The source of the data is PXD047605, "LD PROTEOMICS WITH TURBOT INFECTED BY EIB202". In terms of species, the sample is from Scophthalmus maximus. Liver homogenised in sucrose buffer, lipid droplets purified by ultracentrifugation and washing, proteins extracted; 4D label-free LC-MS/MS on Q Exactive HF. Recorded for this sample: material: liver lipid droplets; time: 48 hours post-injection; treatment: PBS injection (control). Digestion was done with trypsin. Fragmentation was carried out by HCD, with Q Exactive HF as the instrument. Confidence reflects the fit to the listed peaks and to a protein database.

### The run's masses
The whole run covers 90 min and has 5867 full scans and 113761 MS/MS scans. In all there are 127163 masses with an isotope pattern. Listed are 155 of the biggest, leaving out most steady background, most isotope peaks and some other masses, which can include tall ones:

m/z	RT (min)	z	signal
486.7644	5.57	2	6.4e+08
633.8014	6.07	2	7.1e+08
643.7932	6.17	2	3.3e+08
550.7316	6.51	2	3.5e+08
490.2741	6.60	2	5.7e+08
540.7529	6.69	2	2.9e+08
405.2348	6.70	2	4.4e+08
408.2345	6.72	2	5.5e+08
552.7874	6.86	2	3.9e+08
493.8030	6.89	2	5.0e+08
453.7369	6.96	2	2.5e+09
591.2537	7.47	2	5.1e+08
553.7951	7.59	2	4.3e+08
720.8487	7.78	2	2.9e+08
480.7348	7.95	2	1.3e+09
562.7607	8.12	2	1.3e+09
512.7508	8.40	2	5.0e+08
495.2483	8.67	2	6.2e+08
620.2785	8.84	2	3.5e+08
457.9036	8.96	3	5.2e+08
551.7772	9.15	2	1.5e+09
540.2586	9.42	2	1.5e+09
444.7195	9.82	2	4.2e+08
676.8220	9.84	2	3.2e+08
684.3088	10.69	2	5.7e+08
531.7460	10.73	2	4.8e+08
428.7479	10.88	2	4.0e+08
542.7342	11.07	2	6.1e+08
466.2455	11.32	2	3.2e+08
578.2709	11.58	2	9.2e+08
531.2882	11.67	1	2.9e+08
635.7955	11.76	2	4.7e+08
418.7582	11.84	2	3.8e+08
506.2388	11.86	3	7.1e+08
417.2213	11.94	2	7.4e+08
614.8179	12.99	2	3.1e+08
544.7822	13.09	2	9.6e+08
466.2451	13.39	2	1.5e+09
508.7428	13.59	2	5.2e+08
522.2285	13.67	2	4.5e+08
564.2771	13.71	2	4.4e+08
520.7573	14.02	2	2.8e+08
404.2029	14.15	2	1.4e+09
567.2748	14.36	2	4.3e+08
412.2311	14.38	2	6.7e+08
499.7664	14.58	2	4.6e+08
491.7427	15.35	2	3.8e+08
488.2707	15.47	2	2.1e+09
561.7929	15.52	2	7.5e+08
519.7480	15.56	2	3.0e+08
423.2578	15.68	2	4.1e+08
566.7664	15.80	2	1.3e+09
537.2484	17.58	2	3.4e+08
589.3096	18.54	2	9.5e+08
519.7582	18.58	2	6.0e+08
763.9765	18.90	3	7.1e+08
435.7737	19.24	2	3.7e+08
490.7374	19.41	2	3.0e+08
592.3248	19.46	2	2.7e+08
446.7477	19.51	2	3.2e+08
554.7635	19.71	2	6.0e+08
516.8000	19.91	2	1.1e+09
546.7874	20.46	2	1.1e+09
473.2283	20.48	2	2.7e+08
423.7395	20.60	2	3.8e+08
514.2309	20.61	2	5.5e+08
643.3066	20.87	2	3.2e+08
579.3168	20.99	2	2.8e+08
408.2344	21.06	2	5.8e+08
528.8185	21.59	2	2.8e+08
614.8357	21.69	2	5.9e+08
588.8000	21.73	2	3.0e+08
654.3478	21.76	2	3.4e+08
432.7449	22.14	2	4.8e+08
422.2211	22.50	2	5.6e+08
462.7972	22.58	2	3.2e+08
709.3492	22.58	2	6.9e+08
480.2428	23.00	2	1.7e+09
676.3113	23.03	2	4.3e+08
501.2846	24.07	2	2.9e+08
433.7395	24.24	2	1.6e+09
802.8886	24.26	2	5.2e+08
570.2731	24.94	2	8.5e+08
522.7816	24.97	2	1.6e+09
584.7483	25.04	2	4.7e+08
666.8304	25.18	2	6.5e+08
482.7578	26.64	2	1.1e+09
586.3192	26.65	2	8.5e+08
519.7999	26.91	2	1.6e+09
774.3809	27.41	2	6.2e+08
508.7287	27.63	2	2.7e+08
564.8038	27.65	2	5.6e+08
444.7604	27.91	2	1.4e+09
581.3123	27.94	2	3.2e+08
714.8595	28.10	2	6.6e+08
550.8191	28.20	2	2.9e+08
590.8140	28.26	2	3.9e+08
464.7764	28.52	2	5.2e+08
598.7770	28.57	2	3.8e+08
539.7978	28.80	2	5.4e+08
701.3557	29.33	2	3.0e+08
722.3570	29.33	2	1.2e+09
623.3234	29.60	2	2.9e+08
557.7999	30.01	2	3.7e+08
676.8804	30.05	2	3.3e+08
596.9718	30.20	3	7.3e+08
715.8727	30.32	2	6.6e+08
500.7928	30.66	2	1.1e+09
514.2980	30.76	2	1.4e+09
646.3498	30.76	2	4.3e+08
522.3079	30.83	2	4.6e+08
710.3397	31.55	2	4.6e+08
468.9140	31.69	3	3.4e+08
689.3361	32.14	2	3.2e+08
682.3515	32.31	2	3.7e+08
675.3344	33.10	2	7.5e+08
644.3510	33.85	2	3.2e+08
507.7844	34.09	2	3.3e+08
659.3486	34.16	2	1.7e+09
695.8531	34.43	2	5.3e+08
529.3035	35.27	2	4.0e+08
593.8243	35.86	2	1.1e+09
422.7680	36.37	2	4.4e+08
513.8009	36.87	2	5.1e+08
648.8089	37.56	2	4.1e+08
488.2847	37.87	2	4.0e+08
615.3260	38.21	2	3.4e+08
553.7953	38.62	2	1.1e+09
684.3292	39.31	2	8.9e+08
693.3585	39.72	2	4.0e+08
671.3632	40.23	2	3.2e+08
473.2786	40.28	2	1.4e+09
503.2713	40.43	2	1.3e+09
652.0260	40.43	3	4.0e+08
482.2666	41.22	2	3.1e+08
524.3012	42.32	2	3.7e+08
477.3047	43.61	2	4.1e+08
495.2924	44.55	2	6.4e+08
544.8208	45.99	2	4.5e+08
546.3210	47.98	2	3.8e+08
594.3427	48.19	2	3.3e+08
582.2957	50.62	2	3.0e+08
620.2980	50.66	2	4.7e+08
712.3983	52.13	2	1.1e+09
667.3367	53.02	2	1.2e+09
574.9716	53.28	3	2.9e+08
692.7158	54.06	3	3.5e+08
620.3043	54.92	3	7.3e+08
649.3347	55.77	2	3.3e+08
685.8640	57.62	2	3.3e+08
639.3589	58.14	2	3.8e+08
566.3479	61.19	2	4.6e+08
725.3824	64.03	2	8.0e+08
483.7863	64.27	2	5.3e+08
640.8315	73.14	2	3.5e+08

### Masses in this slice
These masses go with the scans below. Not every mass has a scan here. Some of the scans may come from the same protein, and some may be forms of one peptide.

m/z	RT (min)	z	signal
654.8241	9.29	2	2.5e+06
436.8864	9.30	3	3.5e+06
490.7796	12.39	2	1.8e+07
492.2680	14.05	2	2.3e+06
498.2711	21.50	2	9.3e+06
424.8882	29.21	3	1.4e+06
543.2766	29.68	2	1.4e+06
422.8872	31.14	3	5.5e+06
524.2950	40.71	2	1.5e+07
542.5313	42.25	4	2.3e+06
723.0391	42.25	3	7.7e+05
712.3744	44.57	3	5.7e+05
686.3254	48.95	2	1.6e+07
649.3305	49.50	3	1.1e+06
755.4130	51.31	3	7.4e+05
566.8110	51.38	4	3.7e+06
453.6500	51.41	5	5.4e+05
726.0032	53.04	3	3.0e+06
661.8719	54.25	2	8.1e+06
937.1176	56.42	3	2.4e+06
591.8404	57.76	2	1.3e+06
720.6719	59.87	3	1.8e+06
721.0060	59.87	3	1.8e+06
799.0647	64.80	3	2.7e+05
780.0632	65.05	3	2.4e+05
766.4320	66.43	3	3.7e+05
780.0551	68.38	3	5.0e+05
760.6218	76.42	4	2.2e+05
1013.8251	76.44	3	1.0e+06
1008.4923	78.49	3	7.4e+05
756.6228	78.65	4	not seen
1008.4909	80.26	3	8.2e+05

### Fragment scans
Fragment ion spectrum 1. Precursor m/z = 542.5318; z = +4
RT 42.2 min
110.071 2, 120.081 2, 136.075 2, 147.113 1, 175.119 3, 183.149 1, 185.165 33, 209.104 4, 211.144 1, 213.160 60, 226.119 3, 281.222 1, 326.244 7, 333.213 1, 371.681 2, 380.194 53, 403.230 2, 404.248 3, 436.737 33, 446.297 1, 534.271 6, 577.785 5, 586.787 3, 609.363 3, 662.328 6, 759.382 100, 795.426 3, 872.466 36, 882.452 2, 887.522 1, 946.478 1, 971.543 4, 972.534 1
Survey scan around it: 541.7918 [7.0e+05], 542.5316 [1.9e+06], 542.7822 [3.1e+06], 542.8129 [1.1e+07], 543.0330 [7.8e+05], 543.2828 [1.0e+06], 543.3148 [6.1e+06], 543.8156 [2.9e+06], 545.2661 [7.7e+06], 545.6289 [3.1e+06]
Suggested sequence: HAPEIHTELGSLSGEYLSVK
Certainty: good
From: Carboxylic ester hydrolase (F2P81_007182, A0A6A4TDM3)
Peak identities:
- y1, 147.113
- y3, 333.213
- y4, 446.297
- y5, 609.363
- y7, 795.426
- y8, 882.452
- b2, 209.104
- b11^2, 586.787
- b10-H2O^2, 534.271
- b11-H2O^2, 577.785
- Imm-H, 110.071
- Imm-Y, 136.075
Probable co-eluting peptide: LVLPQMVER (2+), giving y1 175.119, b2 213.160, b3 326.244, y3 403.230, y5 662.328, y6 759.382, y7 872.466

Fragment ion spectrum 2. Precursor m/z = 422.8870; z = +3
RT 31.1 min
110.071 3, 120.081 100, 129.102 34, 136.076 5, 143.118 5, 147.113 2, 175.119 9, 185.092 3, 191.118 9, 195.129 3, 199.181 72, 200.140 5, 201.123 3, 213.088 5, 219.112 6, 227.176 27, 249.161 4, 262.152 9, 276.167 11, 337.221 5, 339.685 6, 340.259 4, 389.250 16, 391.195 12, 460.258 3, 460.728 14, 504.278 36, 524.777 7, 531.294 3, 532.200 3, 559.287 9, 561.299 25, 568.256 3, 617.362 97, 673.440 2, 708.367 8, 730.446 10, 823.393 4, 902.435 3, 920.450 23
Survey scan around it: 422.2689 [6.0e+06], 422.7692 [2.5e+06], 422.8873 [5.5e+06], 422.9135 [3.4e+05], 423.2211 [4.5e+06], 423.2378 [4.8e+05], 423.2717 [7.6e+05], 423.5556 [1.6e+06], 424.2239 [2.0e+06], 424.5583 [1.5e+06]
Suggested sequence: FAKPDFGDLTR
Certainty: firm
From: PRA1 family protein (ARL6IP5, A0A2U9C124)
Peak identities:
- y1, 175.119
- y2, 276.167
- y3, 389.250
- y3^2, 195.129
- y4, 504.278
- y5, 561.299
- y6, 708.367
- y7, 823.393
- y8, 920.450
- y8^2, 460.728
- y9^2, 524.777
- b2, 219.112
- b5, 559.287
- y8-H2O, 902.435
- a2, 191.118
- a5, 531.294
- internal-PD-CO, 185.092
- internal-AK, 200.140
- internal-PD, 213.088
- internal-PDFGD, 532.200
- Imm-F, 120.081

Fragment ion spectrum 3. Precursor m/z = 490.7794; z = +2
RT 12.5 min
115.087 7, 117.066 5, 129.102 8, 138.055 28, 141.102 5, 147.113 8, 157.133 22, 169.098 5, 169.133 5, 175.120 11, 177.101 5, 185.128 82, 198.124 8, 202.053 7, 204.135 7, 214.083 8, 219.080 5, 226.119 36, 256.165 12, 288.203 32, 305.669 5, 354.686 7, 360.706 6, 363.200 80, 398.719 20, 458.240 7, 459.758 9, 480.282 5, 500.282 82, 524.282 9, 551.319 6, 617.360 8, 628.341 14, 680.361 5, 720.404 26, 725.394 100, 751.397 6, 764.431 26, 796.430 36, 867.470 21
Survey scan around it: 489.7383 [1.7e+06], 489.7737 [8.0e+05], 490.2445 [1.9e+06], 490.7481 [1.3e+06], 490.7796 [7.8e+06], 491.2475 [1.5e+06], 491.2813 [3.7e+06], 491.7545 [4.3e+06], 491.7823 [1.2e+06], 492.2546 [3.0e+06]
Suggested sequence: LAAPQPVER
Certainty: firm
From: Carboxylic ester hydrolase (F2P81_007182, A0A6A4TDM3)
Peak identities:
- y1, 175.120
- y4, 500.282
- y5, 628.341
- y6, 725.394
- y6^2, 363.200
- y7, 796.430
- y7^2, 398.719
- y8, 867.470
- b2, 185.128
- b3, 256.165
- y5-H2O^2, 305.669
- y6-NH3^2, 354.686
- a2, 157.133
- internal-AP-CO, 141.102
- internal-AP, 169.098
- internal-PQ-CO, 198.124
- internal-PQ, 226.119
Probable co-eluting peptide: ETAEAYLGK (2+), giving y1 147.113, y2 204.135, y4 480.282, y5 551.319, y6 680.361, y7 751.397

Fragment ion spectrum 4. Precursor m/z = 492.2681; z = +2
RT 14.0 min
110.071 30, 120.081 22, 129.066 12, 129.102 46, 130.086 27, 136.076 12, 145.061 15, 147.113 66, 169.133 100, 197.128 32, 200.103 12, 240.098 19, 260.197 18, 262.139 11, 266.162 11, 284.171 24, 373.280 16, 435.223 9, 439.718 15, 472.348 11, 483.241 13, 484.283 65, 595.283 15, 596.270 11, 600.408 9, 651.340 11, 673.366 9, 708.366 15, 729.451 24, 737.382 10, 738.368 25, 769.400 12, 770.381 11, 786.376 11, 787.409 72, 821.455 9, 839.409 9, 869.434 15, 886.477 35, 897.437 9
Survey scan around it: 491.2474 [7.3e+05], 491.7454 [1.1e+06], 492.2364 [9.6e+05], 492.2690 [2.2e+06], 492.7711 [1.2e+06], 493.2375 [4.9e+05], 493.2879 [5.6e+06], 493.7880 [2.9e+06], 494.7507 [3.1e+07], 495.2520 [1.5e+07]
Suggested sequence: PVNELFHK
Certainty: firm
From: Carboxylic ester hydrolase (F2P81_007182, A0A6A4TDM3)
Peak identities:
- y1, 147.113
- y2, 284.171
- y5, 673.366
- y6, 787.409
- y7, 886.477
- b2, 197.128
- y1-H2O, 129.102
- y1-NH3, 130.086
- y2-H2O, 266.162
- y6-H2O, 769.400
- y6-NH3, 770.381
- a2, 169.133
- Imm-H, 110.071
- Imm-F, 120.081

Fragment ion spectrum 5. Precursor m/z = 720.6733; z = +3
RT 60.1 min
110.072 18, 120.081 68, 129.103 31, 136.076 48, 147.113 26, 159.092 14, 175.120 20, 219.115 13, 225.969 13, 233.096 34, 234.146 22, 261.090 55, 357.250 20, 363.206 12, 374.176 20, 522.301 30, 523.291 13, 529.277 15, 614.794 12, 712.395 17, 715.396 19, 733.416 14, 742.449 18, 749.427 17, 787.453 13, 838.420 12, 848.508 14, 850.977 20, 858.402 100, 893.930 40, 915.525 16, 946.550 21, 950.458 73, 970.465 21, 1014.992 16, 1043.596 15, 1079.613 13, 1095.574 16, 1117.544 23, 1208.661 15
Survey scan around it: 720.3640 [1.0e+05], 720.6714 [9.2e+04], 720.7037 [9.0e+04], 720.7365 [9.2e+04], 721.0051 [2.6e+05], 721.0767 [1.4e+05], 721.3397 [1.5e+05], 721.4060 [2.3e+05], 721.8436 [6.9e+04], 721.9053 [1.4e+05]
Suggested sequence: MELAPLRPWDDFC(cam)PGAER
Certainty: good
From: PRA1 family protein (ARL6IP5, A0A2U9C124)
Peak identities:
- y1, 175.120
- y5, 529.277
- y14^2, 858.402
- y15^2, 893.930
- y16^2, 950.458
- y17^2, 1014.992
- b2, 261.090
- b3, 374.176
- a2, 233.096
- Imm-F, 120.081
- Imm-W, 159.092

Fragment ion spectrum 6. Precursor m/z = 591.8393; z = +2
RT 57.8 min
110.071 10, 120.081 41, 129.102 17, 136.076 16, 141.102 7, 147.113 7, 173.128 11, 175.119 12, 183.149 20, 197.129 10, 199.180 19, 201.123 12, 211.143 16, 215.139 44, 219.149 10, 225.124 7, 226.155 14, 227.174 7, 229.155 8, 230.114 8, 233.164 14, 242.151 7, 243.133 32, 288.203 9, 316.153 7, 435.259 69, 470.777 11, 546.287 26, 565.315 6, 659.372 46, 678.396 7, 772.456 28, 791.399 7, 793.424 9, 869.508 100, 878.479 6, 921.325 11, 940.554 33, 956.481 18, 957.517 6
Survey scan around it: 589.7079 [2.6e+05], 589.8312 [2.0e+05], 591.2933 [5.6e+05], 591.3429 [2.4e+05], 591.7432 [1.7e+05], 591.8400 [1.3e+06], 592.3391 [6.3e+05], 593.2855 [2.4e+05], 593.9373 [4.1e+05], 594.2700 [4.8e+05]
Suggested sequence: ELAPLIEELR
Certainty: firm
From: Putative ragulator complex protein LAMTOR3 isoform 3 (SMAX5B_016923, A0A2U9CJV3)
Peak identities:
- y1, 175.119
- y2, 288.203
- y4, 546.287
- y5, 659.372
- y6, 772.456
- y7, 869.508
- y7^2, 435.259
- y8, 940.554
- y8^2, 470.777
- b2, 243.133
- b2-H2O, 225.124
- a2, 215.139
- internal-PL-CO, 183.149
- internal-LI-CO, 199.180
- internal-PL, 211.143
- internal-LI, 227.174

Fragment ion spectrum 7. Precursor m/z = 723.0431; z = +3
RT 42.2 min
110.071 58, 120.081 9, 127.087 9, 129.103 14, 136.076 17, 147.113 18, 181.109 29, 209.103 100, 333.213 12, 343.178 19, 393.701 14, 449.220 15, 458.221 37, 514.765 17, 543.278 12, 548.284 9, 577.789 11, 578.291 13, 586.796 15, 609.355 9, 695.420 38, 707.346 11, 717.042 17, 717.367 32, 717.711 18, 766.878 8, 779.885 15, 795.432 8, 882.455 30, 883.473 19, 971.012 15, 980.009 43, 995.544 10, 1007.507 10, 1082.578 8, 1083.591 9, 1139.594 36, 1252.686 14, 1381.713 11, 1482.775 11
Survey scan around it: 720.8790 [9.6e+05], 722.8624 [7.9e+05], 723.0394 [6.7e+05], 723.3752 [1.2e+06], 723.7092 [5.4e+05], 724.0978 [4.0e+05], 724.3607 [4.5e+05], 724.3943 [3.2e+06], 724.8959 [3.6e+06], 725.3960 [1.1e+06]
The same neutral mass as scan 1, in a different charge state and at about the same time. The peaks in common include scan 1's b2, b11^2, y1, y3, y5, y7 and y8.
Suggested sequence: HAPEIHTELGSLSGEYLSVK
Certainty: firm
From: Carboxylic ester hydrolase (F2P81_007182, A0A6A4TDM3)
Peak identities:
- y1, 147.113
- y3, 333.213
- y5, 609.355
- y7, 795.432
- y8, 882.455
- y9, 995.544
- y10, 1082.578
- y11, 1139.594
- y12, 1252.686
- y13, 1381.713
- y14, 1482.775
- y18^2, 980.009
- b2, 209.103
- b5, 548.284
- b6^2, 343.178
- b7^2, 393.701
- b8^2, 458.221
- b9^2, 514.765
- b10^2, 543.278
- b11^2, 586.796
- b15^2, 779.885
- y1-H2O, 129.103
- y18-H2O^2, 971.012
- b8-H2O^2, 449.220
- b11-H2O^2, 577.789
- a2, 181.109
- precursor-H2O^3, 717.042
- precursor-NH3^3, 717.367
- Imm-H, 110.071
- Imm-Y, 136.076
- b11-H2O^2 isotope, 578.291

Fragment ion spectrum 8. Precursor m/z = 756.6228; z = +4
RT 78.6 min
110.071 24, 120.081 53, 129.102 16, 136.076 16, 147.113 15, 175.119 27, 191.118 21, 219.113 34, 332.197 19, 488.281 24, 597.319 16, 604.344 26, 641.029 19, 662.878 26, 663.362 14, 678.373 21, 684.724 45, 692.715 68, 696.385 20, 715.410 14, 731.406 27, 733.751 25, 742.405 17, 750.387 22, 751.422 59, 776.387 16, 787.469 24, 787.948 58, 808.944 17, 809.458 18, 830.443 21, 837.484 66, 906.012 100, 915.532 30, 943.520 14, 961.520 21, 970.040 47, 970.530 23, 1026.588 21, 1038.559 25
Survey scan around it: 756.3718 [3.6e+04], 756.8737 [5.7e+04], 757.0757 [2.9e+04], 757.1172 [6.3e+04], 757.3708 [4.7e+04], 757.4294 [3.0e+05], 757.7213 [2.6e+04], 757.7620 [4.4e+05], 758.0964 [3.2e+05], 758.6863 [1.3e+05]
Suggested sequence: LGLLGFLSTGDEHMSGNFGM(ox)LDQVEALR
Certainty: tentative
Also possible: LGLLGFLSTGDEHM(ox)SGNFGMLDQVEALR, speculative
The site of the modification is ambiguous.
From: Carboxylic ester hydrolase (F2P81_007182, A0A6A4TDM3), if the peptide is right
Peak identities for the leading candidate:
- y1, 175.119
- y4, 488.281
- y6, 715.410
- y7, 830.443
- y8, 943.520
- Imm-H, 110.071
- Imm-F, 120.081

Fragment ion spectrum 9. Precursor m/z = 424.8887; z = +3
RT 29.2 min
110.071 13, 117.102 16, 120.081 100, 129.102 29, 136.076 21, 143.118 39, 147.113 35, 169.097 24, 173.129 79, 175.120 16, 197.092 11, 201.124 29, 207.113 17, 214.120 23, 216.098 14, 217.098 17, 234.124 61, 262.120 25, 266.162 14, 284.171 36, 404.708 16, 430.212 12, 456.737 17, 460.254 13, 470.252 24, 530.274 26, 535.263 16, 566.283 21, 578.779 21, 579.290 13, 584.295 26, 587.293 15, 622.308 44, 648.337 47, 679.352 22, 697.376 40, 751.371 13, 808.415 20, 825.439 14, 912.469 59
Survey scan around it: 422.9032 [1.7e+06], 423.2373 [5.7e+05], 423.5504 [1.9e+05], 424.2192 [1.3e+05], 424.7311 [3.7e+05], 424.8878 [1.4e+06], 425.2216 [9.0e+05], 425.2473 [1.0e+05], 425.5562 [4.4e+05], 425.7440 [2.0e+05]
Suggested sequence: VNFSQLNWHK
Certainty: firm
From: Calponin (CNN3, A0A8D2ZV42)
Peak identities:
- y1, 147.113
- y2, 284.171
- y3, 470.252
- y4, 584.295
- y5, 697.376
- y6, 825.439
- y7, 912.469
- y7^2, 456.737
- y8^2, 530.274
- y9^2, 587.293
- b2, 214.120
- y1-H2O, 129.102
- y2-H2O, 266.162
- y4-H2O, 566.283
- y6-NH3, 808.415
- y6-NH3^2, 404.708
- y9-NH3^2, 578.779
- b2-NH3, 197.092
- b4-H2O, 430.212
- internal-SQ, 216.098
- internal-NF-CO, 234.124
- internal-NF, 262.120
- Imm-H, 110.071
- Imm-F, 120.081

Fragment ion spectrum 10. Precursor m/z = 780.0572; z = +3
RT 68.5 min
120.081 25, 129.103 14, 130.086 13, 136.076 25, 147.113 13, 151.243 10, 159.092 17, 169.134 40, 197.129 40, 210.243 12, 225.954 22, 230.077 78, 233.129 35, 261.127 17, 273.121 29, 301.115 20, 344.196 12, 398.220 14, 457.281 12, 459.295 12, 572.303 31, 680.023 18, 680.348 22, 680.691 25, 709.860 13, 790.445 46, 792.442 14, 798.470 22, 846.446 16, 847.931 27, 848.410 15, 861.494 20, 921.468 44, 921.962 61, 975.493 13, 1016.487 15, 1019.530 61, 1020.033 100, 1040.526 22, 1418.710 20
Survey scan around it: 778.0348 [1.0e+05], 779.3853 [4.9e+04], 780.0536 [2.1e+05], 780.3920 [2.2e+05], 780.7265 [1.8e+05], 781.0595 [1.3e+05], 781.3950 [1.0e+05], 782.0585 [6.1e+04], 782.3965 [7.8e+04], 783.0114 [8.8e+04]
Suggested sequence: DGGAPVFLYEYQHAPSFLQAK
Certainty: good
From: Carboxylic ester hydrolase (F2P81_007182, A0A6A4TDM3)
Peak identities:
- y1, 147.113
- y4, 459.295
- y7, 790.445
- y8, 861.494
- y12, 1418.710
- y12^2, 709.860
- y14^2, 847.931
- y15^2, 921.468
- y17^2, 1019.530
- b3, 230.077
- b4, 301.115
- y1-H2O, 129.103
- y1-NH3, 130.086
- a4, 273.121
- internal-PVF, 344.196
- internal-PVFL, 457.281
- Imm-F, 120.081
- Imm-Y, 136.076
- y15^2 isotope, 921.962
- y17^2 isotope, 1020.033

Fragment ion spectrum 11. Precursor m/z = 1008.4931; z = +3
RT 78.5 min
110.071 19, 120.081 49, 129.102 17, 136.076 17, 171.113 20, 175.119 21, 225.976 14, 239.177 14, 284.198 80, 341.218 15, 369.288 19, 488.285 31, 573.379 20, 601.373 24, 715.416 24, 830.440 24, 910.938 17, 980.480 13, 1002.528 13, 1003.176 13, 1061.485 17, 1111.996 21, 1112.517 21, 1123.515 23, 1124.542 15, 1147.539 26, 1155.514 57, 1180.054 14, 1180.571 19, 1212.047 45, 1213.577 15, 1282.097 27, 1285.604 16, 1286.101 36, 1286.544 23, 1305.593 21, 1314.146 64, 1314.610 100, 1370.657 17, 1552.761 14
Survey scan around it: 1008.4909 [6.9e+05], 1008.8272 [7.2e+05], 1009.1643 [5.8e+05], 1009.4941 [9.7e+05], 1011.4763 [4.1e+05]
Suggested sequence: LGLLGFLSTGDEHMSGNFGM(ox)LDQVEALR
Certainty: fair
Also possible: LGLLGFLSTGDEHM(ox)SGNFGMLDQVEALR, speculative
The site of the modification is ambiguous.
From: Carboxylic ester hydrolase (F2P81_007182, A0A6A4TDM3)
Peak identities for the leading candidate:
- y1, 175.119
- y4, 488.285
- y6, 715.416
- y7, 830.440
- y14, 1552.761
- y16^2, 910.938
- y19^2, 1061.485
- y20^2, 1111.996
- y21^2, 1155.514
- y22^2, 1212.047
- y23^2, 1285.604
- y25^2, 1370.657
- b2, 171.113
- b3, 284.198
- b6, 601.373
- y21-CH4SO^2, 1123.515
- y22-CH4SO^2, 1180.054
- y24-NH3^2, 1305.593
- a6, 573.379
- internal-GLLG, 341.218
- Imm-H, 110.071
- Imm-F, 120.081
- y23^2 isotope, 1286.101

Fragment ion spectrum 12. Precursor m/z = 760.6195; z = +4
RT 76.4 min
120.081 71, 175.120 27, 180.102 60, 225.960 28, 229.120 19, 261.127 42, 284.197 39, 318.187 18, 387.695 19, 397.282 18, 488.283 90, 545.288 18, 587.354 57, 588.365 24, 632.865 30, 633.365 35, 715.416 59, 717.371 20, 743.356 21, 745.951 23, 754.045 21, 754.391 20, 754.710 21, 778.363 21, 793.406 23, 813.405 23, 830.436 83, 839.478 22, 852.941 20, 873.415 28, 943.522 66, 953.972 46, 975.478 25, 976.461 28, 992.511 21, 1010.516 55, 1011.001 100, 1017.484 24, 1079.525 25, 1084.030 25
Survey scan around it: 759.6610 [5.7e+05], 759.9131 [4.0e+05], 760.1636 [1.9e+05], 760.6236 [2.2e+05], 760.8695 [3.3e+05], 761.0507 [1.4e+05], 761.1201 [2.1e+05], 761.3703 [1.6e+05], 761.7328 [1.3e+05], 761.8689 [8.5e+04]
Suggested sequence: LGLLGFLSTGDEHM(ox)SGNFGM(ox)LDQVEALR
Certainty: good
From: Carboxylic ester hydrolase (F2P81_007182, A0A6A4TDM3)
Peak identities:
- y1, 175.120
- y4, 488.283
- y5, 587.354
- y6, 715.416
- y7, 830.436
- y8, 943.522
- b3, 284.197
- b4, 397.282
- b17^2, 873.415
- y7-NH3, 813.405
- Imm-F, 120.081

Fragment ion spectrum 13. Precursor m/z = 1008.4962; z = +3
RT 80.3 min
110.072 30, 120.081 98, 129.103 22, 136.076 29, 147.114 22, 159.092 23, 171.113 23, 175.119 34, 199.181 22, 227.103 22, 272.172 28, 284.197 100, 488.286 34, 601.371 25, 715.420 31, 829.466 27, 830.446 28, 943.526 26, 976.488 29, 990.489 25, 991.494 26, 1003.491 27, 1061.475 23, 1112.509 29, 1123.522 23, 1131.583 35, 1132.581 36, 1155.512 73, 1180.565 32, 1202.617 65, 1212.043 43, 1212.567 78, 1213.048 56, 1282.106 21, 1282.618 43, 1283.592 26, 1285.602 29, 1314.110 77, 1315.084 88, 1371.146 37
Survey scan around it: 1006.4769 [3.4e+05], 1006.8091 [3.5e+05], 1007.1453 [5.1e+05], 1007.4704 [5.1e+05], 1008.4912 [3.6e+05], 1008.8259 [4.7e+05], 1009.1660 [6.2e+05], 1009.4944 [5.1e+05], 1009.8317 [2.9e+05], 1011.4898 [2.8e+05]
Against scan 12, this peptide measures about 15.98 Da lighter. Shared peaks include that scan's b3, y1, y4, y6, y7 and y8.
Suggested sequence: LGLLGFLSTGDEHM(ox)SGNFGMLDQVEALR
Certainty: good
From: Carboxylic ester hydrolase (F2P81_007182, A0A6A4TDM3)
Peak identities:
- y1, 175.119
- y4, 488.286
- y6, 715.420
- y7, 830.446
- y8, 943.526
- y10, 1131.583
- y19^2, 1061.475
- y21^2, 1155.512
- y22^2, 1212.043
- y23^2, 1285.602
- y24^2, 1314.110
- b2, 171.113
- b3, 284.197
- b6, 601.371
- y21-CH4SO^2, 1123.522
- y24-CH4SO^2, 1282.106
- Imm-H, 110.072
- Imm-F, 120.081
- y10 isotope, 1132.581
- y24-CH4SO^2 isotope, 1282.618

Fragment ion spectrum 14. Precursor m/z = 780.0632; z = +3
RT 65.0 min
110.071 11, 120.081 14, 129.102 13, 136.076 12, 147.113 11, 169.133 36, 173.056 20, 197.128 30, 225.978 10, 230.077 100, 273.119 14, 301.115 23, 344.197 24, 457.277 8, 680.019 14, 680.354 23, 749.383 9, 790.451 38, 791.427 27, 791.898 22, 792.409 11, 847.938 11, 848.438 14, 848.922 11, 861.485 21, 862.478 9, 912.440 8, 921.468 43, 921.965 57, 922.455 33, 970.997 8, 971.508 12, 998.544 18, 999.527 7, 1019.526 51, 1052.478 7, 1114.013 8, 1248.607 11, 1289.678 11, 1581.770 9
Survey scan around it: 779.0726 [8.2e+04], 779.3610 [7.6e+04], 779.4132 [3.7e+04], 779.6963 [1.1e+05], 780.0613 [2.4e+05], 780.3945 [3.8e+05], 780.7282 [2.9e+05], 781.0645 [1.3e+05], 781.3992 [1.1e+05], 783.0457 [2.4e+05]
The same precursor as scan 10, but 3 min earlier. The peaks in common include scan 10's b3, b4, y1, y7, y8, y14^2, y15^2 and y17^2.
Suggested sequence: DGGAPVFLYEYQHAPSFLQAK
Certainty: good
From: Carboxylic ester hydrolase (F2P81_007182, A0A6A4TDM3)
Peak identities:
- y1, 147.113
- y7, 790.451
- y8, 861.485
- y9, 998.544
- y11, 1289.678
- y13, 1581.770
- y14^2, 847.938
- y15^2, 921.468
- y16^2, 970.997
- y17^2, 1019.526
- b2, 173.056
- b3, 230.077
- b4, 301.115
- y1-H2O, 129.102
- a4, 273.119
- internal-PV-CO, 169.133
- internal-PV, 197.128
- internal-PVF, 344.197
- internal-PVFLYE, 749.383
- Imm-H, 110.071
- Imm-F, 120.081
- Imm-Y, 136.076
- y14^2 isotope, 848.438
- y15^2 isotope, 921.965

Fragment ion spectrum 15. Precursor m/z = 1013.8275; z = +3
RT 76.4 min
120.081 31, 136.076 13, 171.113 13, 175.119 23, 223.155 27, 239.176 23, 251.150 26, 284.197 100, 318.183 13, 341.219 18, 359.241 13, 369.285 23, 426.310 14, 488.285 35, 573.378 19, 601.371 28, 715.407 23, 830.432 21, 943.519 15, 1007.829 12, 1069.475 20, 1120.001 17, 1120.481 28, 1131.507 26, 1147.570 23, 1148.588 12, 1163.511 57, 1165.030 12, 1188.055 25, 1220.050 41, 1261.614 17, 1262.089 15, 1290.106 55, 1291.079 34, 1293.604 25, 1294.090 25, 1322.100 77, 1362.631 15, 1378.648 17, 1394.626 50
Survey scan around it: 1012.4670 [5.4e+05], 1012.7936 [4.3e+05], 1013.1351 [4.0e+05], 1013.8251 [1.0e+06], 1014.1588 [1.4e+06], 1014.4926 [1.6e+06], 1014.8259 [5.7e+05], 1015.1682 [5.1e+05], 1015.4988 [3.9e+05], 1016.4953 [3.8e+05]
The same neutral mass as scan 12, at another charge and at about the same time. The peaks in common include that scan's b3, y1, y4, y6, y7 and y8.
Suggested sequence: LGLLGFLSTGDEHM(ox)SGNFGM(ox)LDQVEALR
Certainty: firm
From: Carboxylic ester hydrolase (F2P81_007182, A0A6A4TDM3)
Peak identities:
- y1, 175.119
- y3, 359.241
- y4, 488.285
- y6, 715.407
- y7, 830.432
- y8, 943.519
- y10, 1147.570
- y19^2, 1069.475
- y20^2, 1120.001
- y21^2, 1163.511
- y22^2, 1220.050
- y23^2, 1293.604
- y24^2, 1322.100
- y25^2, 1378.648
- b2, 171.113
- b3, 284.197
- b6, 601.371
- y21-CH4SO^2, 1131.507
- y22-CH4SO^2, 1188.055
- y24-CH4SO^2, 1290.106
- a6, 573.378
- precursor-H2O^3, 1007.829
- internal-LGF, 318.183
- internal-GLLG, 341.219
- Imm-F, 120.081

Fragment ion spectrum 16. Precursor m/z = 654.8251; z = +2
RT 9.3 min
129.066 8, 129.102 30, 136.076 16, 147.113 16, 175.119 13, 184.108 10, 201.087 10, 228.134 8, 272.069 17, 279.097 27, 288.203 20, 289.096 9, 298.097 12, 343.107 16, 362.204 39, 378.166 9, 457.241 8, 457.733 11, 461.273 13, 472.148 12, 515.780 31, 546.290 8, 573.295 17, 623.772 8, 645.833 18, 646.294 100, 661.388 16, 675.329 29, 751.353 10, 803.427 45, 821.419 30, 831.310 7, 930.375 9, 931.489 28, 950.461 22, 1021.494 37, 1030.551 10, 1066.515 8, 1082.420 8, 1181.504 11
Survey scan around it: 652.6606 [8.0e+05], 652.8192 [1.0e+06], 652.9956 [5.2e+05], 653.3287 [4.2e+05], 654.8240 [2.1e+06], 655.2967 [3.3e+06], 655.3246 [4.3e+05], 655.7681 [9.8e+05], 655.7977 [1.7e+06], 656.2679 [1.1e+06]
Suggested sequence: YDVQKEEELR
Certainty: firm
From: Calponin (CNN3, A0A8D2ZV42)
Peak identities:
- y1, 175.119
- y2, 288.203
- y4, 546.290
- y5, 675.329
- y6, 803.427
- y7, 931.489
- y8, 1030.551
- y8^2, 515.780
- y9^2, 573.295
- b2, 279.097
- b3, 378.166
- y7-H2O^2, 457.241
- y7-NH3^2, 457.733
- Imm-Y, 136.076
Probable co-eluting peptide: QC(cam)AEC(cam)SLVSQK (2+), giving y1 147.113, b2 289.096, y3 362.204, y4 461.273, y6 661.388, y7 821.419, y8 950.461, y9 1021.494

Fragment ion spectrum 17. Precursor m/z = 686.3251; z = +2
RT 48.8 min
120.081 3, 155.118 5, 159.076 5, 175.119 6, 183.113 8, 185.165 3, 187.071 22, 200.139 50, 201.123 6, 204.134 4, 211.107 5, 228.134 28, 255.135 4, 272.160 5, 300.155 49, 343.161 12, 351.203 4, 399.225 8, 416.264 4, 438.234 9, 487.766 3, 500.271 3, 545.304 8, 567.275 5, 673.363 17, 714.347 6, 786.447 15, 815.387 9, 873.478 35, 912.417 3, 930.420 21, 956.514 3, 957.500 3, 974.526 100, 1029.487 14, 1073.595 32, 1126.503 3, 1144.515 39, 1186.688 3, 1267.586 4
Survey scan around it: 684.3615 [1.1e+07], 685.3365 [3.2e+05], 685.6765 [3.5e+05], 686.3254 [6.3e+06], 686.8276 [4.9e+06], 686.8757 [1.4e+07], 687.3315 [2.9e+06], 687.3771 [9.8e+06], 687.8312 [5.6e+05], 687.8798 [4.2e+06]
Suggested sequence: NLDVDTFESFGK
Certainty: firm
From: Carboxylic ester hydrolase (F2P81_007182, A0A6A4TDM3)
Peak identities:
- y2, 204.134
- y3, 351.203
- y4, 438.234
- y5, 567.275
- y6, 714.347
- y7, 815.387
- y8, 930.420
- y9, 1029.487
- y10, 1144.515
- b2, 228.134
- b3, 343.161
- y8-H2O, 912.417
- y10-H2O, 1126.503
- b2-NH3, 211.107
- a2, 200.139
- Imm-F, 120.081
Probable co-eluting peptide: DALVTSLQEQLR (2+), giving y1 175.119, b2 187.071, b3 300.155, b4 399.225, y3 416.264, b5 500.271, y4 545.304, y5 673.363, y6 786.447, y7 873.478, y8 974.526, y9 1073.595

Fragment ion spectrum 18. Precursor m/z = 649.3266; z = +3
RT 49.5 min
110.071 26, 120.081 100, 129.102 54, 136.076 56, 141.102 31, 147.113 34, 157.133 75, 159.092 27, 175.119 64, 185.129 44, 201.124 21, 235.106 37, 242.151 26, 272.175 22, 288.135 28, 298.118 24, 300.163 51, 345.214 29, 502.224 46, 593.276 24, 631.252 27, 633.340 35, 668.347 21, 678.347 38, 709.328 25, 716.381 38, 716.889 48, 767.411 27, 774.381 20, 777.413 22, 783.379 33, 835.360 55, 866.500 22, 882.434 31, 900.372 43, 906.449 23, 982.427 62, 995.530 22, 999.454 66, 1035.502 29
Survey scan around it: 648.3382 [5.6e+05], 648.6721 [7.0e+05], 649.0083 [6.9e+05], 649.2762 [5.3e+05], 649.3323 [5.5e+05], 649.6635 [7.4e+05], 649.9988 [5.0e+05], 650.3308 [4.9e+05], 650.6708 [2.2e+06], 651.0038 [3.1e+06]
Suggested sequence: ALDVIQAGQEYVEHM(ox)VK
Certainty: tentative
From: DnaJ homolog subfamily C member 8 (dnajc8, A0A2U9CXS7), if the peptide is right
Peak identities:
- y1, 147.113
- y13^2, 774.381
- b2, 185.129
- y1-H2O, 129.102
- y12-NH3^2, 709.328
- a2, 157.133
- Imm-H, 110.071
- Imm-Y, 136.076

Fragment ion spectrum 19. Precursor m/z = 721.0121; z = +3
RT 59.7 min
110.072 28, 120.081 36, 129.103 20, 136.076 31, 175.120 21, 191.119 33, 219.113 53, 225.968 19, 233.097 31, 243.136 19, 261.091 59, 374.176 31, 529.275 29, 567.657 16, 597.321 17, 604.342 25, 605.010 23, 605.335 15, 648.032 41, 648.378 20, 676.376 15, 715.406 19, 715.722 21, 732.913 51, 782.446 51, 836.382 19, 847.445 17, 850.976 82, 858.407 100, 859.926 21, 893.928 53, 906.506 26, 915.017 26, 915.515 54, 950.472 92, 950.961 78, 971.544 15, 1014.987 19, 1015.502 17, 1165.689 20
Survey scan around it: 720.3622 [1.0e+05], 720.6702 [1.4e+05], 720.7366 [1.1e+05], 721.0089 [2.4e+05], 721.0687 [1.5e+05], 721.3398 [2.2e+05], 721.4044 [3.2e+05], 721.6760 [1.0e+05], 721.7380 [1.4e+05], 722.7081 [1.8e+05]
Suggested sequence: MELAPLRPWDDFC(cam)PGAER selected as M+1
Certainty: good
From: PRA1 family protein (ARL6IP5, A0A2U9C124)
Peak identities:
- y1, 175.120
- y5, 529.275
- y7, 836.382
- y14^2, 858.407
- y15^2, 893.928
- y16^2, 950.472
- y17^2, 1014.987
- b2, 261.091
- b3, 374.176
- a2, 233.097
- Imm-F, 120.081

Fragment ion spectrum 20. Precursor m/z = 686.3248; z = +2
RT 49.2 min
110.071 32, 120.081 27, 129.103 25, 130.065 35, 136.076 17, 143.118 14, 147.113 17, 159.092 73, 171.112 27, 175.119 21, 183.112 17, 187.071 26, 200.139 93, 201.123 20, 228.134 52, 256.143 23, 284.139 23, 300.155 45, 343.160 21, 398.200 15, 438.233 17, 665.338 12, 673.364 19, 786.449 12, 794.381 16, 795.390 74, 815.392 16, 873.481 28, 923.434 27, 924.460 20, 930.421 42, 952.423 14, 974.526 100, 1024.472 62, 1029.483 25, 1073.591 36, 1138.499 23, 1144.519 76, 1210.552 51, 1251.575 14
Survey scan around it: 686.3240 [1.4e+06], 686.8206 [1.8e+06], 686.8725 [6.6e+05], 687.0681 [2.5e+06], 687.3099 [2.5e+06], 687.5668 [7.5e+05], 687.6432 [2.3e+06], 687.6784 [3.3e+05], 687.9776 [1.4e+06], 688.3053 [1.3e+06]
Same precursor as scan 17 and at about the same time. The peaks in common include scan 17's b2, b3, y4, y7, y8, y9 and y10.
Suggested sequence: NLDVDTFESFGK
Certainty: firm
From: Carboxylic ester hydrolase (F2P81_007182, A0A6A4TDM3)
Peak identities:
- y1, 147.113
- y4, 438.233
- y7, 815.392
- y8, 930.421
- y9, 1029.483
- y10, 1144.519
- b2, 228.134
- b3, 343.160
- y1-H2O, 129.103
- a2, 200.139
- Imm-F, 120.081
Probable co-eluting peptide: DALVTSLQEQLR (2+), giving y1 175.119, b2 187.071, b3 300.155, y5 673.364, y6 786.449, y7 873.481, y8 974.526, y9 1073.591

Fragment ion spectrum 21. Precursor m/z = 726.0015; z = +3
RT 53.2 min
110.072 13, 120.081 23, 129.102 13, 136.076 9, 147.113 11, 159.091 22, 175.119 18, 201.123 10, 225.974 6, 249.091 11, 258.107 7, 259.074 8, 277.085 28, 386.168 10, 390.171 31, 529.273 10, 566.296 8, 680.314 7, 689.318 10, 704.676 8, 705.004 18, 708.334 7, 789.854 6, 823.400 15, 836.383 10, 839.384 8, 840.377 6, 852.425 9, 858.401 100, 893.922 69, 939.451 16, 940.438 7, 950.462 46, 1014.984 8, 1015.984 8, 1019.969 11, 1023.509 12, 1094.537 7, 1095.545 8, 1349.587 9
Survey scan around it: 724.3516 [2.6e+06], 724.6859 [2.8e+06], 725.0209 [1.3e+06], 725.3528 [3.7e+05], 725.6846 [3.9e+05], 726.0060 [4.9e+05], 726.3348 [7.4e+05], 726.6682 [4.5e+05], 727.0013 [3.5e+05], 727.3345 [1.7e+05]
Against scan 5, this peptide measures about 15.98 Da heavier. Recurring here: scan 5's y1, y5, y14^2, y15^2, y16^2 and y17^2. Moved by the same mass: that scan's b3 to 390.171.
Suggested sequence: M(ox)ELAPLRPWDDFC(cam)PGAER
Certainty: good
From: PRA1 family protein (ARL6IP5, A0A2U9C124)
Peak identities:
- y1, 175.119
- y5, 529.273
- y14^2, 858.401
- y15^2, 893.922
- y16^2, 950.462
- y17^2, 1014.984
- b2, 277.085
- b3, 390.171
- b2-H2O, 259.074
- a2, 249.091
- precursor-CH4SO^3, 704.676
- internal-GAE, 258.107
- Imm-F, 120.081
- Imm-W, 159.091
- precursor-CH4SO^3 isotope, 705.004

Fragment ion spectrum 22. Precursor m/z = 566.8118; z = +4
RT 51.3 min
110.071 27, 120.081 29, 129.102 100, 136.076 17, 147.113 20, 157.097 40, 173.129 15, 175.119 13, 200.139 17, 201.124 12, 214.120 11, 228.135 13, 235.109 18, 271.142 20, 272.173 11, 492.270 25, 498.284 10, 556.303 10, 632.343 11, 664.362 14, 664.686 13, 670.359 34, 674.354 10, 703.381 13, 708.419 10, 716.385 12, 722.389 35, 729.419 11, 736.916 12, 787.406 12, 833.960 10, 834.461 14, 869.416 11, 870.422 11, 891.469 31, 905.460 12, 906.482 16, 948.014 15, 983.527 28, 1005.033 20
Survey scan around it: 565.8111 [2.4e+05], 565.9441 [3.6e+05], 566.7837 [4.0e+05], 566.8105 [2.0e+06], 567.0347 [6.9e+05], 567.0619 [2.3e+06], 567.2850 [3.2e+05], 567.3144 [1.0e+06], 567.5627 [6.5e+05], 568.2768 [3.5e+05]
Suggested sequence: VGVNLDGHFLTKPVNELFHK
Certainty: firm
From: Carboxylic ester hydrolase (F2P81_007182, A0A6A4TDM3)
Peak identities:
- y1, 147.113
- y6, 787.406
- y8, 983.527
- y8^2, 492.270
- y12^2, 736.916
- y14^2, 833.960
- y14^3, 556.303
- y15^2, 891.469
- y16^2, 948.014
- y16^3, 632.343
- y17^2, 1005.033
- y17^3, 670.359
- y18^3, 703.381
- y19^3, 722.389
- b2, 157.097
- a2, 129.102
- internal-NL-CO, 200.139
- internal-VN, 214.120
- internal-NL, 228.135
- internal-GVN, 271.142
- Imm-H, 110.071
- Imm-F, 120.081
- y14^2 isotope, 834.461

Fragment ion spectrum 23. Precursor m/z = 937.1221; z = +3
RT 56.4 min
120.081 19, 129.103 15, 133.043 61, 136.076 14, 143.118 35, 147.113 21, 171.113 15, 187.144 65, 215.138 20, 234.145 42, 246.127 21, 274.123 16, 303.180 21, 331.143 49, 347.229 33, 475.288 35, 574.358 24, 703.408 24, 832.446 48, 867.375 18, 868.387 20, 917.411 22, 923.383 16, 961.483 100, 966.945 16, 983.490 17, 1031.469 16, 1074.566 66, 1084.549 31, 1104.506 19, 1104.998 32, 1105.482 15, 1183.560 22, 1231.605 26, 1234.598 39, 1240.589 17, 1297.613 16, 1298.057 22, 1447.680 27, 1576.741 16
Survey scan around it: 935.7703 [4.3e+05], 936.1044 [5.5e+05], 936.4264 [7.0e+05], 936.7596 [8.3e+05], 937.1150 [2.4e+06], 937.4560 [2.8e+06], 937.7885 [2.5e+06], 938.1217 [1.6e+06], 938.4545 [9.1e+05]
Suggested sequence: GLC(cam)LTTTHVTFTDQC(cam)LEEEVQLSK
Certainty: firm
From: Carboxylic ester hydrolase (F2P81_007182, A0A6A4TDM3)
Peak identities:
- y1, 147.113
- y2, 234.145
- y3, 347.229
- y4, 475.288
- y5, 574.358
- y7, 832.446
- y8, 961.483
- y9, 1074.566
- y10, 1234.598
- y20^2, 1183.560
- b2, 171.113
- b3, 331.143
- b9, 983.490
- b10, 1084.549
- b11, 1231.605
- b13, 1447.680
- b15^2, 868.387
- y1-H2O, 129.103
- a2, 143.118
- internal-LT-CO, 187.144
- internal-LT, 215.138
- internal-LC(cam)-CO, 246.127
- internal-LC(cam), 274.123
- Imm-F, 120.081
- Imm-C(cam), 133.043

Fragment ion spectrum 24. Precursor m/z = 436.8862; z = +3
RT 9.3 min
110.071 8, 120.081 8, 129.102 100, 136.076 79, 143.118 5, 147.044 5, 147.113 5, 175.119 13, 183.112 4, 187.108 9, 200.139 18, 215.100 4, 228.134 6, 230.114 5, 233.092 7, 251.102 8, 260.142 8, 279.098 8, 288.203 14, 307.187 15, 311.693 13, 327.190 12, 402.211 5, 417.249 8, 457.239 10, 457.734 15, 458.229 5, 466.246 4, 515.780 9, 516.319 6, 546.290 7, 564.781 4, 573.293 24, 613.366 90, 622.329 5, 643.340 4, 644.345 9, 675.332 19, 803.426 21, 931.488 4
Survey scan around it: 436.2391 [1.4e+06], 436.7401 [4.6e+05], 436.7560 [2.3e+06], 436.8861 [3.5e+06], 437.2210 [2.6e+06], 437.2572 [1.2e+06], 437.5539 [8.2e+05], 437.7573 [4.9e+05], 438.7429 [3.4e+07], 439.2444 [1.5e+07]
Same neutral mass as scan 16, in a different charge state and at about the same time. The peaks in common include that scan's y1, y2, y4, y5, y6, y7, y8^2 and y9^2.
Suggested sequence: YDVQKEEELR
Certainty: firm
From: Calponin (CNN3, A0A8D2ZV42)
Peak identities:
- y1, 175.119
- y2, 288.203
- y3, 417.249
- y4, 546.290
- y5, 675.332
- y6, 803.426
- y7, 931.488
- y7^2, 466.246
- y8^2, 515.780
- y9^2, 573.293
- b2, 279.098
- y7-H2O^2, 457.239
- y7-NH3^2, 457.734
- y9-NH3^2, 564.781
- a2, 251.102
- internal-VQ-CO, 200.139
- internal-VQ, 228.134
- Imm-Y, 136.076

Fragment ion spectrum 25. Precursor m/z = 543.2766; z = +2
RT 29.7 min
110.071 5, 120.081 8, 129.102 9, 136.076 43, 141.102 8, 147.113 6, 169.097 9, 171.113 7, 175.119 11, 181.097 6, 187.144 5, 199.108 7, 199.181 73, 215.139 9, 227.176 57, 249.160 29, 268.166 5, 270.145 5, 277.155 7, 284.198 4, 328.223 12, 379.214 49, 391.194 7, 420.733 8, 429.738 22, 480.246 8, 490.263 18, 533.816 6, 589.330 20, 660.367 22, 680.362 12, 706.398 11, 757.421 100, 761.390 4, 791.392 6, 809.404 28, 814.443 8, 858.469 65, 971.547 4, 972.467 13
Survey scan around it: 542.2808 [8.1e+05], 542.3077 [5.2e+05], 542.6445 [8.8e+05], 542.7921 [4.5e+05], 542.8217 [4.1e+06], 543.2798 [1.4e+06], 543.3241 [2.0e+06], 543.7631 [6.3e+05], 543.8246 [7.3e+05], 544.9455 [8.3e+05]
Suggested sequence: LYESIGFEK
Certainty: good
From: Putative N-acetyltransferase camello (SMAX5B_009074, A0A2U9CHH3)
Peak identities:
- y1, 147.113
- y4, 480.246
- y6, 680.362
- y7, 809.404
- y8, 972.467
- b2, 277.155
- y1-H2O, 129.102
- y7-H2O, 791.392
- a2, 249.160
- Imm-F, 120.081
- Imm-Y, 136.076
Probable co-eluting peptide: LITPAVVSER (2+), giving y1 175.119, b2 227.176, b3 328.223, y3 391.194, y4 490.263, y5 589.330, y6 660.367, y7 757.421, y8 858.469, y9 971.547

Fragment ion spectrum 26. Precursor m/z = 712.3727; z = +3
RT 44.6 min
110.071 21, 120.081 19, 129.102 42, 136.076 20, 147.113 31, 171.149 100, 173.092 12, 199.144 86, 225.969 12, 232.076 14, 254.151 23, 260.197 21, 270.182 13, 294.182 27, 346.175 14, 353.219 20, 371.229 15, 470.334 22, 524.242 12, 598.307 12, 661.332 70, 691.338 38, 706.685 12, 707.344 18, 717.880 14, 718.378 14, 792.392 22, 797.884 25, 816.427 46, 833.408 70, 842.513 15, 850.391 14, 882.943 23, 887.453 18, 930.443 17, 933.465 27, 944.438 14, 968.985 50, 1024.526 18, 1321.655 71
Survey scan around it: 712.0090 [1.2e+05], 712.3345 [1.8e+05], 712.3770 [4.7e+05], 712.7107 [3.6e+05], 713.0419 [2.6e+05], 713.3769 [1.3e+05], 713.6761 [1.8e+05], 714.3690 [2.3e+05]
Suggested sequence: VVATVAC(cam)LPAEHAPGC(cam)LELK
Certainty: firm
From: Putative N-acetyltransferase camello (SMAX5B_009074, A0A2U9CHH3)
Peak identities:
- y1, 147.113
- y2, 260.197
- y7, 816.427
- y9, 1024.526
- y12, 1321.655
- y12^2, 661.332
- y13^2, 717.880
- y14^2, 797.884
- y15^2, 833.408
- y16^2, 882.943
- y17^2, 933.465
- y18^2, 968.985
- b2, 199.144
- b3, 270.182
- b4, 371.229
- y1-H2O, 129.102
- b4-H2O, 353.219
- a2, 171.149
- internal-AT, 173.092
- internal-AC(cam), 232.076
- Imm-H, 110.071
- y13^2 isotope, 718.378

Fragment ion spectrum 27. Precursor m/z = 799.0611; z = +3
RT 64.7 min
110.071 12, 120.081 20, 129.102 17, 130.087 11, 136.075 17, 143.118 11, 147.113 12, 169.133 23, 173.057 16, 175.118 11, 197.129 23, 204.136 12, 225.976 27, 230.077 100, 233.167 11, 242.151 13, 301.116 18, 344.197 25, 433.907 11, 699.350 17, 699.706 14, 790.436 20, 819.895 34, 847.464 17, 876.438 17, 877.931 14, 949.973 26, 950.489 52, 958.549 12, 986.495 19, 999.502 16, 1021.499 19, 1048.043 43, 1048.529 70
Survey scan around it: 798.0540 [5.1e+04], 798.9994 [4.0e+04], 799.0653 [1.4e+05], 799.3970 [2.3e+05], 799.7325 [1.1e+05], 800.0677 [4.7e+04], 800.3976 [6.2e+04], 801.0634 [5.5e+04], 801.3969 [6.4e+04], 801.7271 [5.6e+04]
Suggested sequence: DGGAPVFLYEYQH(cam)APSFLQAK
Certainty: speculative
Also possible: DGGAPVFLYE(cam)YQHAPSFLQAK, speculative
The site of the modification is ambiguous.
From: Carboxylic ester hydrolase (F2P81_007182, A0A6A4TDM3), if the peptide is right
Peak identities for the leading candidate:
- y1, 147.113
- y7, 790.436
- y13^2, 819.895
- y14^2, 876.438
- y15^2, 949.973
- y16^2, 999.502
- y17^2, 1048.043
- b2, 173.057
- b3, 230.077
- b4, 301.116
- y1-H2O, 129.102
- y1-NH3, 130.087
- internal-PV-CO, 169.133
- internal-PV, 197.129
- internal-LQ, 242.151
- internal-PVF, 344.197
- Imm-H, 110.071
- Imm-F, 120.081
- Imm-Y, 136.075

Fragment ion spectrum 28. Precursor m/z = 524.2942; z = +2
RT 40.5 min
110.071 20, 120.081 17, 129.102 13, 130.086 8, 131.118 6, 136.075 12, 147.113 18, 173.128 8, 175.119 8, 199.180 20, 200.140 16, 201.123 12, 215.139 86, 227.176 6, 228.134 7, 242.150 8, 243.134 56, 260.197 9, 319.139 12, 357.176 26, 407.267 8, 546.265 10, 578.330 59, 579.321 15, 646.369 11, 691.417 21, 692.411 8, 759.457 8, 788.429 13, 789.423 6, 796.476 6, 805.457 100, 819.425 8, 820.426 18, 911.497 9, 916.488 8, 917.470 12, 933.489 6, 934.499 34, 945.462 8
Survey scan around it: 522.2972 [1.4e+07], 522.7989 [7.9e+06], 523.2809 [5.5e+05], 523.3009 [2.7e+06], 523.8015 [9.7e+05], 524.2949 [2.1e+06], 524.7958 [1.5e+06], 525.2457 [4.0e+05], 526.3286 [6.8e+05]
Suggested sequence: LENIGNFIK
Certainty: firm
From: Calponin (CNN3, A0A8D2ZV42)
Peak identities:
- y1, 147.113
- y2, 260.197
- y3, 407.267
- y5, 578.330
- y6, 691.417
- y7, 805.457
- y8, 934.499
- b2, 243.134
- b3, 357.176
- y1-H2O, 129.102
- y1-NH3, 130.086
- y7-NH3, 788.429
- y8-H2O, 916.488
- y8-NH3, 917.470
- a2, 215.139
- internal-NI-CO, 200.140
- internal-NI, 228.134
- internal-GNF, 319.139
- Imm-F, 120.081

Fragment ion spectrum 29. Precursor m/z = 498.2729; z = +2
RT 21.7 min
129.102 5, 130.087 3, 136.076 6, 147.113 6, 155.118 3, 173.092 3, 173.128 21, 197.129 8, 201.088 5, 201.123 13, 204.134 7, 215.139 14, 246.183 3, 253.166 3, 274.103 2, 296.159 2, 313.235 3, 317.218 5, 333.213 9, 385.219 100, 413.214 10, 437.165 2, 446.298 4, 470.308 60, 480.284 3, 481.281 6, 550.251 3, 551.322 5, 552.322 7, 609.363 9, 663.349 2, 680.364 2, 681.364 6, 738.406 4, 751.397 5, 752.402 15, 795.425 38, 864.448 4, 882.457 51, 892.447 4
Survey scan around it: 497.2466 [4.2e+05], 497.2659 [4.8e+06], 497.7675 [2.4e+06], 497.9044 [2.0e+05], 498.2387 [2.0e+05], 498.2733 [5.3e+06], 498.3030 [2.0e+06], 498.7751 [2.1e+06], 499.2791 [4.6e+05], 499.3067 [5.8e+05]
Relative to scan 1, this peptide measures about 1171.57 Da lighter. The peaks in common include scan 1's y1, y3, y4, y5, y7 and y8.
Suggested sequence: LSGEYLSVK
Certainty: firm
From: Carboxylic ester hydrolase (F2P81_007182, A0A6A4TDM3)
Peak identities:
- y1, 147.113
- y2, 246.183
- y3, 333.213
- y4, 446.298
- y5, 609.363
- y6, 738.406
- y7, 795.425
- y8, 882.457
- b2, 201.123
- b5, 550.251
- y1-H2O, 129.102
- y1-NH3, 130.087
- y4-NH3^2, 215.139
- y8-H2O, 864.448
- a2, 173.128
- internal-SGE, 274.103
- internal-SGEY, 437.165
- Imm-Y, 136.076

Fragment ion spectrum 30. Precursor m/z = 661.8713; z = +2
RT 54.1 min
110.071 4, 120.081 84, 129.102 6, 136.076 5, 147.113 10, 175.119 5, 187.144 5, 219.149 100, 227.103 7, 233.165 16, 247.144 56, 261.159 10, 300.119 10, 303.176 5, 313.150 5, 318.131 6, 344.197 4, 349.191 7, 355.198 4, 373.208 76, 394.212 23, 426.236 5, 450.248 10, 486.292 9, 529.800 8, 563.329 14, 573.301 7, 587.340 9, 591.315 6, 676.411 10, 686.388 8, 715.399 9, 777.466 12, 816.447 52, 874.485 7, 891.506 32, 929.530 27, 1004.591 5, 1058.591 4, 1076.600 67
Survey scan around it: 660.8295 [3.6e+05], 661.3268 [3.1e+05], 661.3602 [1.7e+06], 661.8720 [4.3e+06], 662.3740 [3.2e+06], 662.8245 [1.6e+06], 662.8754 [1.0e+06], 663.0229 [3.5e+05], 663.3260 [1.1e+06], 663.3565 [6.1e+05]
Suggested sequence: FVFLTQTIPEK
Certainty: firm
From: Carboxylic ester hydrolase (F2P81_007182, A0A6A4TDM3)
Peak identities:
- y1, 147.113
- y3, 373.208
- y4, 486.292
- y5, 587.340
- y6, 715.399
- y7, 816.447
- y8, 929.530
- y9, 1076.600
- b2, 247.144
- b3, 394.212
- y1-H2O, 129.102
- y3-H2O, 355.198
- y9-H2O, 1058.591
- y9-H2O^2, 529.800
- a2, 219.149
- internal-PE, 227.103
- internal-FL-CO, 233.165
- internal-FL, 261.159
- Imm-F, 120.081
Probable co-eluting peptide: ESTINTLLFAGR (2+), giving y1 175.119, y3 303.176, b3 318.131, y4 450.248, y5 563.329, y6 676.411, y7 777.466, y8 891.506, y9 1004.591

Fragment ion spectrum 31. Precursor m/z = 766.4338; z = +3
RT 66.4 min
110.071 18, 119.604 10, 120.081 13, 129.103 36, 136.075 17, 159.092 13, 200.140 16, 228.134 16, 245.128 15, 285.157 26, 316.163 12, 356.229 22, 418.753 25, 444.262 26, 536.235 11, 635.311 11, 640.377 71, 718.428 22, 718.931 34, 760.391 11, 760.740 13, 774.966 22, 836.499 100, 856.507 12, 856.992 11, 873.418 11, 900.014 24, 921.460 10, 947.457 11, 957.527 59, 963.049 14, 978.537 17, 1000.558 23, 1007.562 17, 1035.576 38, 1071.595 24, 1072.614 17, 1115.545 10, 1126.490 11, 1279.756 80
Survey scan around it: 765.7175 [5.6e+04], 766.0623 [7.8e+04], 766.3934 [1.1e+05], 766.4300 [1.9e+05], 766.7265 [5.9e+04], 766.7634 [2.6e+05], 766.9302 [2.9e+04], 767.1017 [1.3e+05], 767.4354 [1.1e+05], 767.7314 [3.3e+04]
Suggested sequence: GGIGVDSYLGVPFAKPPVGPTLR
Certainty: good
From: Carboxylic ester hydrolase (F2P81_007182, A0A6A4TDM3)
Peak identities:
- y8, 836.499
- y8^2, 418.753
- y12, 1279.756
- y12^2, 640.377
- y14^2, 718.428
- y15^2, 774.966
- y16^2, 856.507
- y17^2, 900.014
- y18^2, 957.527
- y20^2, 1035.576
- b3, 228.134
- b4, 285.157
- a3, 200.140
- precursor-NH3^3, 760.740
- internal-PF, 245.128
- internal-PFA, 316.163
- internal-PFAK, 444.262
- Imm-F, 120.081
- Imm-Y, 136.075
- y14^2 isotope, 718.931

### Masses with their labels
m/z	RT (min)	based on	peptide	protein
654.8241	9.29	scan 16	YDVQKEEELR	CNN3
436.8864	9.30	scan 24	YDVQKEEELR	CNN3
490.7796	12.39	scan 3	LAAPQPVER	Carboxylic ester hydrolase (A0A6A4TDM3)
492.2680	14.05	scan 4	PVNELFHK	Carboxylic ester hydrolase (A0A6A4TDM3)
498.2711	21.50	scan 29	LSGEYLSVK	Carboxylic ester hydrolase (A0A6A4TDM3)
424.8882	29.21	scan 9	VNFSQLNWHK	CNN3
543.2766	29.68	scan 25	LYESIGFEK	Putative N-acetyltransferase camello (A0A2U9CHH3)
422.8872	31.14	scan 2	FAKPDFGDLTR	ARL6IP5
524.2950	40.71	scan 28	LENIGNFIK	CNN3
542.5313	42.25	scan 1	HAPEIHTELGSLSGEYLSVK	Carboxylic ester hydrolase (A0A6A4TDM3)
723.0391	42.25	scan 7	HAPEIHTELGSLSGEYLSVK	Carboxylic ester hydrolase (A0A6A4TDM3)
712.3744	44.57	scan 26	VVATVAC(cam)LPAEHAPGC(cam)LELK	Putative N-acetyltransferase camello (A0A2U9CHH3)
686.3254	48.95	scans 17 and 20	NLDVDTFESFGK	Carboxylic ester hydrolase (A0A6A4TDM3)
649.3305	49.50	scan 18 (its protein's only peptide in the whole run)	ALDVIQAGQEYVEHM(ox)VK (uncertain)	dnajc8, if the peptide is right (rests on one peptide)
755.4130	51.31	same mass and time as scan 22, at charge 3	VGVNLDGHFLTKPVNELFHK	Carboxylic ester hydrolase (A0A6A4TDM3)
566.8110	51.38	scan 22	VGVNLDGHFLTKPVNELFHK	Carboxylic ester hydrolase (A0A6A4TDM3)
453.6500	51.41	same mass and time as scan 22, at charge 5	VGVNLDGHFLTKPVNELFHK	Carboxylic ester hydrolase (A0A6A4TDM3)
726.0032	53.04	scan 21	M(ox)ELAPLRPWDDFC(cam)PGAER	ARL6IP5
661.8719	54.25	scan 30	FVFLTQTIPEK	Carboxylic ester hydrolase (A0A6A4TDM3)
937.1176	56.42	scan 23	GLC(cam)LTTTHVTFTDQC(cam)LEEEVQLSK	Carboxylic ester hydrolase (A0A6A4TDM3)
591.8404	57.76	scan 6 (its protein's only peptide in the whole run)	ELAPLIEELR	Putative ragulator complex protein LAMTOR3 isoform 3 (A0A2U9CJV3) (rests on one peptide)
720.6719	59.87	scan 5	MELAPLRPWDDFC(cam)PGAER	ARL6IP5
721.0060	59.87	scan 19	MELAPLRPWDDFC(cam)PGAER selected as M+1	ARL6IP5
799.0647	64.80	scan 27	DGGAPVFLYEYQH(cam)APSFLQAK (only a guess)	Carboxylic ester hydrolase (A0A6A4TDM3), if the peptide is right
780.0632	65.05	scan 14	DGGAPVFLYEYQHAPSFLQAK	Carboxylic ester hydrolase (A0A6A4TDM3)
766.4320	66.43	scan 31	GGIGVDSYLGVPFAKPPVGPTLR	Carboxylic ester hydrolase (A0A6A4TDM3)
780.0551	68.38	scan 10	DGGAPVFLYEYQHAPSFLQAK	Carboxylic ester hydrolase (A0A6A4TDM3)
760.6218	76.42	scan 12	LGLLGFLSTGDEHM(ox)SGNFGM(ox)LDQVEALR	Carboxylic ester hydrolase (A0A6A4TDM3)
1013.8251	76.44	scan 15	LGLLGFLSTGDEHM(ox)SGNFGM(ox)LDQVEALR	Carboxylic ester hydrolase (A0A6A4TDM3)
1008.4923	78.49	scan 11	LGLLGFLSTGDEHMSGNFGM(ox)LDQVEALR (site uncertain)	Carboxylic ester hydrolase (A0A6A4TDM3)
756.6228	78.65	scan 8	LGLLGFLSTGDEHMSGNFGM(ox)LDQVEALR (only a guess)	Carboxylic ester hydrolase (A0A6A4TDM3), if the peptide is right
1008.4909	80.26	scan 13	LGLLGFLSTGDEHM(ox)SGNFGMLDQVEALR	Carboxylic ester hydrolase (A0A6A4TDM3)

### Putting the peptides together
- Scans 1, 3, 4, 7, 10, 11, 12, 13, 14, 15, 17, 20, 22, 23, 29, 30 and 31: 11 peptides of Carboxylic ester hydrolase (F2P81_007182, A0A6A4TDM3). These scans cover residues 66-117, 215-242, 330-341, 347-366, 465-485, 503-526 and 577-587 of its 600 residues. Scans 8 and 27 may belong here too.
- Scans 2, 5, 19 and 21: 2 peptides of PRA1 family protein (ARL6IP5, A0A2U9C124). These scans cover residues 6-34 of its 192 residues.
- Scans 9, 16, 24 and 28: 3 peptides of Calponin (CNN3, A0A8D2ZV42). These scans cover residues 57-66 and 106-124 of its 362 residues.
- Scans 25 and 26: 2 peptides of Putative N-acetyltransferase camello (SMAX5B_009074, A0A2U9CHH3). These scans cover residues 118-137 and 184-192 of its 224 residues.